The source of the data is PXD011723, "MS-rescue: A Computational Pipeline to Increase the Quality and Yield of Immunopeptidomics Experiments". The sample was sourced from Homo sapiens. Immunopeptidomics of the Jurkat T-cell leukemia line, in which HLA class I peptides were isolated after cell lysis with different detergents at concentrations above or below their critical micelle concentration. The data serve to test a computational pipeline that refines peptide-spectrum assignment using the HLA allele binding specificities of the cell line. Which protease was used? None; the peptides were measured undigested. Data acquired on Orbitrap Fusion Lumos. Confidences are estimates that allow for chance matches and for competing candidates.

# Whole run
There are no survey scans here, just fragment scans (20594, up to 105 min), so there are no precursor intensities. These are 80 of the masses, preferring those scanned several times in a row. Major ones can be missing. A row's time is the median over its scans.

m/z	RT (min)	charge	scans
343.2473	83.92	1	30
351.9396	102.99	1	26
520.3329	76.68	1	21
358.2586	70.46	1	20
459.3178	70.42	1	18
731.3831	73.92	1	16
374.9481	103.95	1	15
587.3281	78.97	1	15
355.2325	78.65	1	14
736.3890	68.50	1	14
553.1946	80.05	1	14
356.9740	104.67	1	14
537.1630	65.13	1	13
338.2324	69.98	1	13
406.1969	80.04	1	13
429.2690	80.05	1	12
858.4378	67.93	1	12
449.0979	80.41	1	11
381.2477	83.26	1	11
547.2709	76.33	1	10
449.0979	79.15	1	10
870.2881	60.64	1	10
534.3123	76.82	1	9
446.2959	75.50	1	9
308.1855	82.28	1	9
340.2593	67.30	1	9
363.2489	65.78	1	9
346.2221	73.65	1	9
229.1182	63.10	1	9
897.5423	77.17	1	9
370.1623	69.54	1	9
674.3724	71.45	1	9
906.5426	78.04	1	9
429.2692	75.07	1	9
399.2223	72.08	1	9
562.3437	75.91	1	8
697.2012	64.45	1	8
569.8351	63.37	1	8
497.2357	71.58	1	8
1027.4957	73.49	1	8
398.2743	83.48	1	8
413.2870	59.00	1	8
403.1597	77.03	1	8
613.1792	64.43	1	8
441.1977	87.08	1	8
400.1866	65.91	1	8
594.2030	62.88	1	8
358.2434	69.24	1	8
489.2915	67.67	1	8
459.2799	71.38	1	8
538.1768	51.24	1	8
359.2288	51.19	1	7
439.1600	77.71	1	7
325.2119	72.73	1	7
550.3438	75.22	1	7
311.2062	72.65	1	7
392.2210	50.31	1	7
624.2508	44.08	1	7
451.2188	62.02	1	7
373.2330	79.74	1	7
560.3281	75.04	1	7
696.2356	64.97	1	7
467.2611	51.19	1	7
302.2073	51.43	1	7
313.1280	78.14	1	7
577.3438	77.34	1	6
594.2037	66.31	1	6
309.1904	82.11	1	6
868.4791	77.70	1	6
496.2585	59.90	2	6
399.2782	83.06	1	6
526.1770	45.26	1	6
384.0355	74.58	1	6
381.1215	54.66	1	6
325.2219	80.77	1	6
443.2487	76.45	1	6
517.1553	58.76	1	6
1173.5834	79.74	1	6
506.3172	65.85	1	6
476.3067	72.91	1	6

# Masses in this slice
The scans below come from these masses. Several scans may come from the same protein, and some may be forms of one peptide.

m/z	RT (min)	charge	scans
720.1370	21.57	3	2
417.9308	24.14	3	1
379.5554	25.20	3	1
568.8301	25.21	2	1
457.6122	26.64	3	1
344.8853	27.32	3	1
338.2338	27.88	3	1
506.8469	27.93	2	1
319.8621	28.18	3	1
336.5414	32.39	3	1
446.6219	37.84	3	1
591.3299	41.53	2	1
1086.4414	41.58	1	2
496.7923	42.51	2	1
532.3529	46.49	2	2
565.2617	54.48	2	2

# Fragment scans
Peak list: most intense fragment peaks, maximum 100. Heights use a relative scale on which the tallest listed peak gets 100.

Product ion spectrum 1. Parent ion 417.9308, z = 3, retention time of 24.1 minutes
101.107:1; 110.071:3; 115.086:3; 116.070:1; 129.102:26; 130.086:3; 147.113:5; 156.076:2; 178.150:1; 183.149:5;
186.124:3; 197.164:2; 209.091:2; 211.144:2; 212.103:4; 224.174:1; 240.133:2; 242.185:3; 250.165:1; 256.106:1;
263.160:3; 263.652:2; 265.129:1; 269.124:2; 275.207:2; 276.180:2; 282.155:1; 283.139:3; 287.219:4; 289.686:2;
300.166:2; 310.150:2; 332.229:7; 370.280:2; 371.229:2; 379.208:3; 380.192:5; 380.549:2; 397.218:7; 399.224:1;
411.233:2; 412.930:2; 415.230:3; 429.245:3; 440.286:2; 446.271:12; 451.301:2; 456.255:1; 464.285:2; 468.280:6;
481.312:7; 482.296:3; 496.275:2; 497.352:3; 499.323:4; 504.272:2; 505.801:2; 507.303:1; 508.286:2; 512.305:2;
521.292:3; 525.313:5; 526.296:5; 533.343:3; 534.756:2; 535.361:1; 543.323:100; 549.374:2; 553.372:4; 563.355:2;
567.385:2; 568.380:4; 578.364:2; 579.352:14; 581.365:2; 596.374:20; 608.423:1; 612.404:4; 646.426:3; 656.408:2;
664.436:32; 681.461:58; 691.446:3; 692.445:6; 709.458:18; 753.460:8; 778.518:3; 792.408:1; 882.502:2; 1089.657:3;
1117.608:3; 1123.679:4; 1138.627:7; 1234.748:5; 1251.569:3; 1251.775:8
Annotated peaks:
101.11: a1
129.10: y1-18
130.09: y1-17
147.11: y1
183.15: internal PL-28
186.12: internal GK
211.14: internal PL
212.10: internal PN
224.17: b2-18
242.19: b2
250.17: b4^2
263.65: y5-17^2
269.12: internal PNG
275.21: y2
289.69: b5-18^2
300.17: internal NGK
332.23: y3
370.28: b3
371.23: internal LKE
397.22: internal PNGK
429.25: y4-17
446.27: y4
468.28: internal LKEP
481.31: b4-18
482.30: b4-17
499.32: b4
505.80: y9^2
526.30: y5-17
543.32: y5
568.38: a5
578.36: b5-18
579.35: b5-17
596.37: b5
656.41: y6
681.46: a6
691.45: b6-18
709.46: b6
753.46: y7
882.50: y8
1123.68: y10
1251.78: prec
Plausible peptides:
1. KLKEPLPNGKK (0.99)
Protein: Lysine-specific demethylase 5B (KDM5B, Q9UGL1)

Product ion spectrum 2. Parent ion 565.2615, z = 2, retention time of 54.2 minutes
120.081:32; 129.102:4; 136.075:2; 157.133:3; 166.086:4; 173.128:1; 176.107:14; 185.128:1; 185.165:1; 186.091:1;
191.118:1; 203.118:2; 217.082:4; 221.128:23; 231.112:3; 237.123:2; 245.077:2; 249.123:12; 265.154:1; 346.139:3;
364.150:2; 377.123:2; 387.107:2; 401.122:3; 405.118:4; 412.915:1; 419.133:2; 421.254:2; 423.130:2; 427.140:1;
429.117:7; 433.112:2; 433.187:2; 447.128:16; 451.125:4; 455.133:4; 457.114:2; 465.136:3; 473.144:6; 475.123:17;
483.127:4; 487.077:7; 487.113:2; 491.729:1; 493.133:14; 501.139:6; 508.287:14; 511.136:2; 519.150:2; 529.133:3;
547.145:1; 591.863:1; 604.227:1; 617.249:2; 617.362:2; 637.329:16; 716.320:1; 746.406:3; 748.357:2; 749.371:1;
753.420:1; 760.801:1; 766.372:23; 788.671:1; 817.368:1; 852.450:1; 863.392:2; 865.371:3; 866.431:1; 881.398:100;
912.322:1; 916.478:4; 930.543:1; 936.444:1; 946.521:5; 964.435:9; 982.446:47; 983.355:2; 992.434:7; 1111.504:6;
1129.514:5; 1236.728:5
Annotated peaks:
120.08: imm(F)
166.09: y1
217.08: internal TD
221.13: a2
231.11: b2-18
245.08: internal DE
249.12: b2
265.15: y2
346.14: b3-18
364.15: b3
421.25: y3
433.19: b7^2
491.73: y8^2
508.29: y4
604.23: b5-18
637.33: y5
748.36: y6-18
766.37: y6
863.39: y7-18
865.37: b7
881.40: y7
936.44: a8
964.44: b8
982.45: y8
1129.51: prec
Plausible peptides:
1. FTDEESRVF (0.99)
Protein: Bcl-2-associated transcription factor 1 (BCLAF1, Q9NYF8)

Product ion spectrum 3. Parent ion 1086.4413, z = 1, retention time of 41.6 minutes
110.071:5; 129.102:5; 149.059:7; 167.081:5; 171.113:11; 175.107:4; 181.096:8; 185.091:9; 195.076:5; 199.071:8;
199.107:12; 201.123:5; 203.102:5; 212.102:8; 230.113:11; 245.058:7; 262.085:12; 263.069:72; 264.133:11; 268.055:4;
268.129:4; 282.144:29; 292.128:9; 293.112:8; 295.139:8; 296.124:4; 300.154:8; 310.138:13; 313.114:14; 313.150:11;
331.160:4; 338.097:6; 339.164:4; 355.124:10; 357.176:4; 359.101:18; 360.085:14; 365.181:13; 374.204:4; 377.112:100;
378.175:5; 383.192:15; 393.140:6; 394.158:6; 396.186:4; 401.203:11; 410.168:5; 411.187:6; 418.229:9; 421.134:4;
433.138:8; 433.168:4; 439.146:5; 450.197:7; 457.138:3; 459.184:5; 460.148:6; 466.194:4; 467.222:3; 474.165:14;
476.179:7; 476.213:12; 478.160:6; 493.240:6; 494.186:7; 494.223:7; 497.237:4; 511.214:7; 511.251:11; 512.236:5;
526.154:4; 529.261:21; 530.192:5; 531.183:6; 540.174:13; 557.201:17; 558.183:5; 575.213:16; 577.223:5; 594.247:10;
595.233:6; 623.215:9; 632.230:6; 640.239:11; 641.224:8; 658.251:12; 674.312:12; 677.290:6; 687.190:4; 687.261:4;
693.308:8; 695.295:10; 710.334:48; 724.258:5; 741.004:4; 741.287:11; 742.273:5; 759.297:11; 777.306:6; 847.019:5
Annotated peaks:
199.07: b2-64
263.07: b2
282.14: internal PTT-18
292.13: y2-18
295.14: internal NPT-18
300.15: internal PTT
310.14: y2
313.11: b3-64
313.15: internal NPT
331.16: internal TTQ
377.11: b3
401.20: internal PTTT
410.17: b4-64
411.19: y3
457.14: b4-17
474.17: b4
494.22: y4-18
511.21: b5-64
512.24: y4
529.26: internal PTTTQ
557.20: b5-18
558.18: b5-17
575.21: b5
658.25: b6-18
693.31: y6-17
710.33: y6
759.30: b7-18
777.31: b7
Plausible peptides:
1. M(ox)DNPTTTQY (0.99)
Protein: Dynein light chain roadblock-type 1 (DYNLRB1, Q9NP97)

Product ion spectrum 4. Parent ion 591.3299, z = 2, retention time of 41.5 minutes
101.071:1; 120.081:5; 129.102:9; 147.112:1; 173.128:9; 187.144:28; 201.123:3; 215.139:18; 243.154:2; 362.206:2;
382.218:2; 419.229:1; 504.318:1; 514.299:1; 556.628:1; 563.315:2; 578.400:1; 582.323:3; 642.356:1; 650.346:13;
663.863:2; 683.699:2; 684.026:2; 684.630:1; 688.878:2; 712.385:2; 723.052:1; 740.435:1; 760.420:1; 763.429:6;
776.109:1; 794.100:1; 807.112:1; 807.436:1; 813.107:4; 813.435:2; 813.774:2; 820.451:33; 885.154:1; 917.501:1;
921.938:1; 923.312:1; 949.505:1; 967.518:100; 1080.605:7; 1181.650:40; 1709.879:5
Annotated peaks:
120.08: imm(F)
129.10: y1-18
147.11: y1
173.13: internal LS-28
187.14: a2
201.12: internal LS
215.14: b2
362.21: b3
382.22: y7^2
419.23: b4
514.30: b5-18
563.32: y5
582.32: prec-18^2
650.35: y6
763.43: y7
820.45: y8
949.51: y9-18
967.52: y9
1080.61: y10
1181.65: prec
Plausible peptides:
1. TLFGLSSNSKK (0.99)
Protein: Carnitine O-palmitoyltransferase 1, liver isoform (CPT1A, P50416)

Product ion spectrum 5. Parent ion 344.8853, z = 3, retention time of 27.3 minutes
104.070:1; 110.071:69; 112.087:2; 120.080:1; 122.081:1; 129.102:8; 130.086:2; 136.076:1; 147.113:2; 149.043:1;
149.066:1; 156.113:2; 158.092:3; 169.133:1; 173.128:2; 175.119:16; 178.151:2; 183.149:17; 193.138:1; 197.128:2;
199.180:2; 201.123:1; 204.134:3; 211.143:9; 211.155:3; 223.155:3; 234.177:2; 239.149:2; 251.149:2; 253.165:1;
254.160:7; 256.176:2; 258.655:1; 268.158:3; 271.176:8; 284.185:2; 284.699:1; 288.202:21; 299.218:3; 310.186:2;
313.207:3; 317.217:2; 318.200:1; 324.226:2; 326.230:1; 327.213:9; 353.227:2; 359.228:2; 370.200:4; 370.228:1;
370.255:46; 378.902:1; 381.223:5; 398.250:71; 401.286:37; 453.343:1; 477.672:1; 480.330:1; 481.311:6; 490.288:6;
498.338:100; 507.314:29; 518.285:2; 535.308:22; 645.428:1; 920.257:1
Annotated peaks:
110.07: imm(H)
112.09: imm(R-17)
120.08: b2-17^2
158.09: y1-17
175.12: y1
183.15: internal PI-28
211.14: internal PI
239.15: b2-17
256.18: b2
268.16: b5^2
271.18: y2-17
288.20: y2
299.22: a3
310.19: b3-17
318.20: y5^2
324.23: internal PIL
327.21: b3
370.26: a4
381.22: b4-17
398.25: b4
401.29: y3
480.33: y4-18
481.31: y4-17
498.34: y4
507.31: a5
518.29: b5-17
535.31: b5
Plausible peptides:
1. RVAAHPILR (0.99)
Protein: Sorting nexin-6 (SNX6, Q9UNH7)

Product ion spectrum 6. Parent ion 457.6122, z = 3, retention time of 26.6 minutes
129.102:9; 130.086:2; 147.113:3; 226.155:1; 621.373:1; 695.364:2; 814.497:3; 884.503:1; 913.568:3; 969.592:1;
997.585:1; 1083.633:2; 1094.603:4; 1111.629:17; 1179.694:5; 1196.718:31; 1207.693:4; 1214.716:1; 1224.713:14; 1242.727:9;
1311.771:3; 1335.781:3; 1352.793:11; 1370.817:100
Annotated peaks:
129.10: y1-18
130.09: y1-17
147.11: y1
884.50: b7
969.59: a8
997.59: b8
1083.63: a9
1094.60: b9-17
1111.63: b9
1196.72: a10
1207.69: b10-17
1214.72: y10
1224.71: b10
1370.82: prec
Plausible peptides:
1. RISNREKLNLK (0.99)
Protein: Abnormal spindle-like microcephaly-associated protein (ASPM, Q8IZT6)

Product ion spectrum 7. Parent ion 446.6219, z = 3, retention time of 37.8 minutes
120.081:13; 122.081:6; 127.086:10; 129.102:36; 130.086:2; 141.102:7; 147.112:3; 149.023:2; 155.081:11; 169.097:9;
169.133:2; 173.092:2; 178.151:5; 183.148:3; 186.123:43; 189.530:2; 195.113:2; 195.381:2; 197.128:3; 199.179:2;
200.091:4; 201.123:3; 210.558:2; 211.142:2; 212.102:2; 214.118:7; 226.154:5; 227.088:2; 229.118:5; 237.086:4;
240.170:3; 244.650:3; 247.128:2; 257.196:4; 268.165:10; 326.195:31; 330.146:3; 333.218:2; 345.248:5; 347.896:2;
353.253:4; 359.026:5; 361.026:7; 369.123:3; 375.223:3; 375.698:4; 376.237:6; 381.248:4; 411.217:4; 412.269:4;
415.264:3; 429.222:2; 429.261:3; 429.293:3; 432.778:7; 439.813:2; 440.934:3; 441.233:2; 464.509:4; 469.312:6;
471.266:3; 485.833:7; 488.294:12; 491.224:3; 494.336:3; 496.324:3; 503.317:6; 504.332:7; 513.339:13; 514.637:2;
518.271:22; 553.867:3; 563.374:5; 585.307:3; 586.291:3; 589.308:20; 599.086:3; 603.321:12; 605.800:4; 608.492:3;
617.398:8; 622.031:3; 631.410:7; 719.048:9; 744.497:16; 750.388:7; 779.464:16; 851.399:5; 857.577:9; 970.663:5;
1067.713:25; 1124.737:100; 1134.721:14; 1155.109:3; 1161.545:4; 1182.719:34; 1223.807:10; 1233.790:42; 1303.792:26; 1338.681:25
Annotated peaks:
186.12: a2
214.12: b2
229.12: y2-18
247.13: y2
268.17: internal GPL
375.22: y3
381.25: internal GPLI
429.29: y7^2
485.83: y8^2
503.32: y4
553.87: y10-18^2
631.41: y5
744.50: y6
857.58: y7
970.66: y8
1067.71: y9
1124.74: y10
1223.81: y11
Plausible peptides:
1. NVGPLILKKKEV (0.99)
Protein: CDGSH iron-sulfur domain-containing protein 2 (CISD2, Q8N5K1)

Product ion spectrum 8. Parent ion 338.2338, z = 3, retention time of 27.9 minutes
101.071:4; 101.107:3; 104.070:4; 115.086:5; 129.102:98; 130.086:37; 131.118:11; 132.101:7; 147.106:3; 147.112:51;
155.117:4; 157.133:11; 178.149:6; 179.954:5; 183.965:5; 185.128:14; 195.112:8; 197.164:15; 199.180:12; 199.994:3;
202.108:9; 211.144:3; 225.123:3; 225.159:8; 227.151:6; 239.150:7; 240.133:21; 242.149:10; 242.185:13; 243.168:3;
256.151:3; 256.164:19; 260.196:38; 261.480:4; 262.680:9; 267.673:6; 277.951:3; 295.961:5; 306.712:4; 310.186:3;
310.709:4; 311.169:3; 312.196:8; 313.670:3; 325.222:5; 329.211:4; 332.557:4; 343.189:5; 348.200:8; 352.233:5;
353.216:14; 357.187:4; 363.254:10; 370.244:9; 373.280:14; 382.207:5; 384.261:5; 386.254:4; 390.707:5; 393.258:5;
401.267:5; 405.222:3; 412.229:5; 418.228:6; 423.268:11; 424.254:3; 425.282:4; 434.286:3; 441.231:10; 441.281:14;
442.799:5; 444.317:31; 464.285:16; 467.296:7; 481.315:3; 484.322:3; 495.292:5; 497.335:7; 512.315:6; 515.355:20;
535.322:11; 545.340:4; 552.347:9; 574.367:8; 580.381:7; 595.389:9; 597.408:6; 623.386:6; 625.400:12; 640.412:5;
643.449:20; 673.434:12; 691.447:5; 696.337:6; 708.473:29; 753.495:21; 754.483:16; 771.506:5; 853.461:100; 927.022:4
Annotated peaks:
101.07: imm(Q)
101.11: a1
129.10: y1-18
130.09: y1-17
147.11: y1
225.16: b2-17
242.19: b2
243.17: y2-17
256.16: internal AAL
260.20: y2
312.20: b6-17^2
332.56: prec-17^3
352.23: b3-18
353.22: b3-17
370.24: b3
373.28: y3
384.26: internal KAAL
386.25: y7^2
425.28: b8-17^2
434.29: y8-17^2
441.28: internal LQKA
442.80: y8^2
444.32: y4
481.32: b4-17
515.36: y5
552.35: b5-17
623.39: b6-17
640.41: b6
643.45: y6
753.50: b7
754.48: y7-17
771.51: y7
Plausible peptides:
1. KLQKAALLK (0.99)
Protein: Large ribosomal subunit protein eL14 (RPL14, P50914)

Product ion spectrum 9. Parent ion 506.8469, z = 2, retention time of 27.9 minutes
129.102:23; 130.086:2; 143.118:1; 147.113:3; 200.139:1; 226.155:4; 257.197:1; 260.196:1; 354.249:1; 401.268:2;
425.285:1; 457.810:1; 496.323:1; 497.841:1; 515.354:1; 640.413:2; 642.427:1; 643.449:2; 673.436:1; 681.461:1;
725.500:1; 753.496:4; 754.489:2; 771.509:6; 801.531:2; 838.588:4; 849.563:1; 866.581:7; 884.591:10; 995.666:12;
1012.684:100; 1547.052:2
Same neutral mass as scan 8, in a different charge state and at about the same time. The peaks in common include scan 8's b6, b7, y1, y2, y5, y6 and y7.
Annotated peaks:
129.10: y1-18
130.09: y1-17
147.11: y1
260.20: y2
425.29: b8-17^2
497.84: prec-18^2
515.35: y5
640.41: b6
643.45: y6
725.50: a7
753.50: b7
771.51: y7
838.59: a8
866.58: b8
884.59: y8
1012.68: prec
Plausible peptides:
1. KLQKAALLK (0.99)
Protein: Large ribosomal subunit protein eL14 (RPL14, P50914)

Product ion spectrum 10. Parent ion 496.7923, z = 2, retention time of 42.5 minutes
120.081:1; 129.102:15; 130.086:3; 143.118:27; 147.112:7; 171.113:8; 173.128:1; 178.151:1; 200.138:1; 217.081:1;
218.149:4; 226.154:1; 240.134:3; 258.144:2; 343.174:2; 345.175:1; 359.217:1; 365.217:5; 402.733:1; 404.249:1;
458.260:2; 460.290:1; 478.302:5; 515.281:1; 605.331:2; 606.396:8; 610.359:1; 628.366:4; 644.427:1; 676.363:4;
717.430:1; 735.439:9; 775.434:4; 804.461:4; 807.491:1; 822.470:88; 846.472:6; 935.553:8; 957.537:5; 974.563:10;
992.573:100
Annotated peaks:
120.08: imm(F)
129.10: y1-18
130.09: y1-17
143.12: a2
147.11: y1
171.11: b2
200.14: y2-18
217.08: internal SE
218.15: y2
240.13: b3-18
258.14: b3
345.18: internal SEK
359.22: y6-18^2
365.22: y3
402.73: y7-18^2
458.26: internal LSEK
460.29: y4-18
478.30: y4
515.28: b5
606.40: y5
610.36: b6-18
628.37: b6
717.43: y6-18
735.44: y6
775.43: b7
804.46: y7-18
822.47: y7
846.47: b8
935.55: y8
992.57: prec
Plausible peptides:
1. GLSEKIFAK (0.99)
Protein: Nucleolar GTP-binding protein 2 (GNL2, Q13823)

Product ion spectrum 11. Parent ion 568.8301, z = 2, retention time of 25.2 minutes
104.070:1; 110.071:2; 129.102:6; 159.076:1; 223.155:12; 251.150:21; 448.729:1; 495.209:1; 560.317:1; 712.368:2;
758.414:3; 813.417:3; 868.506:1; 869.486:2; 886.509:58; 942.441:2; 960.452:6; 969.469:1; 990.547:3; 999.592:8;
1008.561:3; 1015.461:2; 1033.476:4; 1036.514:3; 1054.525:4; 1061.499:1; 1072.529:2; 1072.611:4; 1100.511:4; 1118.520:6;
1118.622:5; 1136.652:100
Annotated peaks:
110.07: imm(H)
129.10: y1-18
223.16: a2
251.15: b2
560.32: prec-17^2
868.51: y8-18
869.49: y8-17
886.51: y8
990.55: b9
999.59: y9
1136.65: prec
Plausible peptides:
1. HLPSRGITQK (0.90)
Protein: Nuclear pore complex protein Nup205 (NUP205, Q92621)

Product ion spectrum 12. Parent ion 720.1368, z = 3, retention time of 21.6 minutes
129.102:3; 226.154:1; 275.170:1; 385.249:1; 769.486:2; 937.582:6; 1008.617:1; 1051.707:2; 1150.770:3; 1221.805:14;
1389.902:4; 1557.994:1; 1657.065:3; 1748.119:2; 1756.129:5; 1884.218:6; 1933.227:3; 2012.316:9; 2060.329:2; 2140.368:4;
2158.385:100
Annotated peaks:
226.15: b2
275.17: y2
385.25: y7^2
769.49: y7
937.58: y9
1008.62: y10
1051.71: b10
1150.77: b11
1221.81: b12
1389.90: b14
1557.99: b16
1657.07: b17
1748.12: y17
1756.13: b18
1884.22: b19
1933.23: y19
2012.32: b20
2158.39: prec
Plausible peptides:
1. PKGKKAKGKKVAPAPAVVKKQ (0.99)
Protein: Large ribosomal subunit protein eL8 (RPL7A, P62424)

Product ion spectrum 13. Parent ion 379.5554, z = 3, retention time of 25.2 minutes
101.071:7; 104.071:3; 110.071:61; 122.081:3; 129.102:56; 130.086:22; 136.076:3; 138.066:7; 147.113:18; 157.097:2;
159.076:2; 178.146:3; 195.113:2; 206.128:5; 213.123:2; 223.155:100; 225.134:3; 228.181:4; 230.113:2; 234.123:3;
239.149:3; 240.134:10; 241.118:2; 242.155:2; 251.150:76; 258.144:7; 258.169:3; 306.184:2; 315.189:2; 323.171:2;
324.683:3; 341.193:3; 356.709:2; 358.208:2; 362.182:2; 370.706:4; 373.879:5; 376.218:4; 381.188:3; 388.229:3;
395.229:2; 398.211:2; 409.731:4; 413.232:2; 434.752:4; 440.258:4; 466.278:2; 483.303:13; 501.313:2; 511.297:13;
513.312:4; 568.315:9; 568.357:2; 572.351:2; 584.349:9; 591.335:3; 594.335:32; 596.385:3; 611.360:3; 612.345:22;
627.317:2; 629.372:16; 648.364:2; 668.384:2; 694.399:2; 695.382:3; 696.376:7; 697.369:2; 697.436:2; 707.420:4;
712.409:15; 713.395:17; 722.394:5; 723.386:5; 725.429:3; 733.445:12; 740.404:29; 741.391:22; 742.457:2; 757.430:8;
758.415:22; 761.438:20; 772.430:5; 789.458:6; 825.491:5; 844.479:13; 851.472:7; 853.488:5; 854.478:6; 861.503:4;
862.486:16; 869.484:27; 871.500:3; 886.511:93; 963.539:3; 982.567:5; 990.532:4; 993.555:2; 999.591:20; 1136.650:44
The same neutral mass as scan 11, in a different charge state and at about the same time. The peaks in common include that scan's b2, b9, y8 and y9.
Annotated peaks:
101.07: imm(Q)
110.07: imm(H)
129.10: y1-18
130.09: y1-17
147.11: y1
223.16: a2
230.11: internal TQ
251.15: b2
258.14: y2-17
324.68: b6^2
341.19: internal PSR
358.21: y3-18
373.88: prec-17^3
376.22: y3
395.23: y7^2
398.21: internal PSRG
434.75: y8-18^2
511.30: internal PSRGI
591.34: b5
612.35: internal PSRGIT
648.36: b6
733.45: a7
761.44: b7
772.43: y7-17
789.46: y7
844.48: b8-18
862.49: b8
869.48: y8-17
886.51: y8
982.57: y9-17
990.53: b9
999.59: y9
1136.65: prec
Plausible peptides:
1. HLPSRGITQK (0.99)
Protein: Nuclear pore complex protein Nup205 (NUP205, Q92621)

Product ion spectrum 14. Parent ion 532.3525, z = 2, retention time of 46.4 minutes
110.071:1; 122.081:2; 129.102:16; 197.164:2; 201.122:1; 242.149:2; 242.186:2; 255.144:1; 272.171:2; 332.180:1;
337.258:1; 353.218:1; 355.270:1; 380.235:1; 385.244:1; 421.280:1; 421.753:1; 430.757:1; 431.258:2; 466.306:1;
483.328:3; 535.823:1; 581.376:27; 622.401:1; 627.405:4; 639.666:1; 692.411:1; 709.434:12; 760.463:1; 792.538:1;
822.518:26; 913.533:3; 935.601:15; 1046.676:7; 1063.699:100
Annotated peaks:
242.19: b2
255.14: y2-17
272.17: y2
337.26: b3-18
355.27: b3
466.31: b4-17
483.33: b4
581.38: y5
692.41: y6-17
709.43: y6
792.54: b7
822.52: y7
935.60: y8
1063.70: prec
Plausible peptides:
1. KLLQPLVPR (0.99)
Protein: ATP-dependent RNA helicase DDX51 (DDX51, Q8N8A6)

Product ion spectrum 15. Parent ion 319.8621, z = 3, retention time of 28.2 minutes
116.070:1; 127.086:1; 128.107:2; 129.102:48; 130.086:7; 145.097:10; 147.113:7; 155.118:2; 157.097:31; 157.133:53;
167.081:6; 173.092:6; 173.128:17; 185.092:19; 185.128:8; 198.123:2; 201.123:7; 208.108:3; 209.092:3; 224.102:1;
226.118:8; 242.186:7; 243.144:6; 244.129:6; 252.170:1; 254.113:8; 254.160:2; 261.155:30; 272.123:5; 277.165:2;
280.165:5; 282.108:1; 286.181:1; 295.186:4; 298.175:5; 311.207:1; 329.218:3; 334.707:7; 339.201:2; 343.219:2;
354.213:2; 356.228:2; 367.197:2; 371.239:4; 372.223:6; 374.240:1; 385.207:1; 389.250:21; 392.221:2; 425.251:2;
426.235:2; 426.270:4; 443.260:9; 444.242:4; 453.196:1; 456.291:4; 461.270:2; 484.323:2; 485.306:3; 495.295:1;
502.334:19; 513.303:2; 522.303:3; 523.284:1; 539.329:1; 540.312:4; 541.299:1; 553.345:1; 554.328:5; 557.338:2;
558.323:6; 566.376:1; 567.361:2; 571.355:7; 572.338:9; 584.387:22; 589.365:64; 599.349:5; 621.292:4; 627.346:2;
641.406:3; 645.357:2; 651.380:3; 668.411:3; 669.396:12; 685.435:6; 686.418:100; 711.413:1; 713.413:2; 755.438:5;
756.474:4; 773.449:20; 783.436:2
Annotated peaks:
129.10: y1-18
130.09: y1-17
147.11: y1
157.10: internal SP-28
157.13: a2
167.08: internal SP-18
173.13: internal LS-28
185.09: internal SP
185.13: b2
201.12: internal LS
242.19: internal LK
243.14: y2-18
244.13: y2-17
254.11: internal SPS-18
261.16: y2
272.12: internal SPS
280.17: internal LSP-18
286.18: y5-18^2
295.19: y5^2
298.18: internal LSP
311.21: internal SLK-18
329.22: internal SLK
334.71: y6-18^2
356.23: internal LKN
371.24: y3-18
372.22: y3-17
385.21: internal LSPS
389.25: y3
426.27: internal PSLK
443.26: internal SLKN
484.32: y4-18
485.31: y4-17
502.33: y4
540.31: internal PSLKN
571.36: y5-18
572.34: y5-17
589.37: y5
668.41: y6-18
669.40: y6-17
686.42: y6
755.44: y7-18
773.45: y7
Plausible peptides:
1. ALSPSLKNK (0.99)
Protein: Probable helicase senataxin (SETX, Q7Z333)

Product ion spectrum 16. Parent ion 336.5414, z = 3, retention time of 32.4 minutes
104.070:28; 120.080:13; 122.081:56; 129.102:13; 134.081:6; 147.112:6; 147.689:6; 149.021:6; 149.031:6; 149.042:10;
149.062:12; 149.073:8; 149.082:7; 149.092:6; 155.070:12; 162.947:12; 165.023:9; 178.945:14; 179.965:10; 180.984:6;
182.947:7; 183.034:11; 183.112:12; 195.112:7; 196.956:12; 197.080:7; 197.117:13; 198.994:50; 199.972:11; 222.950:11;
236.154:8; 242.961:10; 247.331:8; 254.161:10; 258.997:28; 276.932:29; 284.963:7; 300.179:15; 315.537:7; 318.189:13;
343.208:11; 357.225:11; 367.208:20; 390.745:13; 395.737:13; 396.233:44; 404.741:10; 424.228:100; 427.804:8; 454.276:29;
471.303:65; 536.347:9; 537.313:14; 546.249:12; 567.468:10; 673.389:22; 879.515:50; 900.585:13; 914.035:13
Annotated peaks:
129.10: y1-18
147.11: y1
183.11: a2
236.15: y4^2
357.23: y3-17
367.21: b3
390.75: y7-17^2
395.74: b7^2
396.23: a4
424.23: b4
454.28: y4-17
471.30: y4
537.31: b5
Plausible peptides:
1. (pyro)-QVRGLPRAK (0.95)
Protein: Histone acetyltransferase KAT2A (KAT2A, Q92830)

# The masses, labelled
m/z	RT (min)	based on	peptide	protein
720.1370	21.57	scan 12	PKGKKAKGKKVAPAPAVVKKQ	RPL7A
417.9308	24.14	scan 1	KLKEPLPNGKK	KDM5B
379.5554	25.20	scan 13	HLPSRGITQK	NUP205
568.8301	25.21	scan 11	HLPSRGITQK	NUP205
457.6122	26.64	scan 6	RISNREKLNLK	ASPM
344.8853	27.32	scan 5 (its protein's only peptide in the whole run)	RVAAHPILR	SNX6 (rests on one peptide)
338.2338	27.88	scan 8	KLQKAALLK	RPL14
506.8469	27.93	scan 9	KLQKAALLK	RPL14
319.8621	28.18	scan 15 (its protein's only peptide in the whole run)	ALSPSLKNK	SETX (rests on one peptide)
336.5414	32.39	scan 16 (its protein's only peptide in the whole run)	(pyro)-QVRGLPRAK	KAT2A (rests on one peptide)
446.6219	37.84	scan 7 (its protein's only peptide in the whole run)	NVGPLILKKKEV	CISD2 (rests on one peptide)
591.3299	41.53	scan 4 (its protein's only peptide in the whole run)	TLFGLSSNSKK	CPT1A (rests on one peptide)
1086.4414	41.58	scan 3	M(ox)DNPTTTQY	DYNLRB1
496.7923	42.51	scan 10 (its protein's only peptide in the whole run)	GLSEKIFAK	GNL2 (rests on one peptide)
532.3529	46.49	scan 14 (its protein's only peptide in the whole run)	KLLQPLVPR	DDX51 (rests on one peptide)
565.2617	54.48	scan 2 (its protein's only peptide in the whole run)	FTDEESRVF	BCLAF1 (rests on one peptide)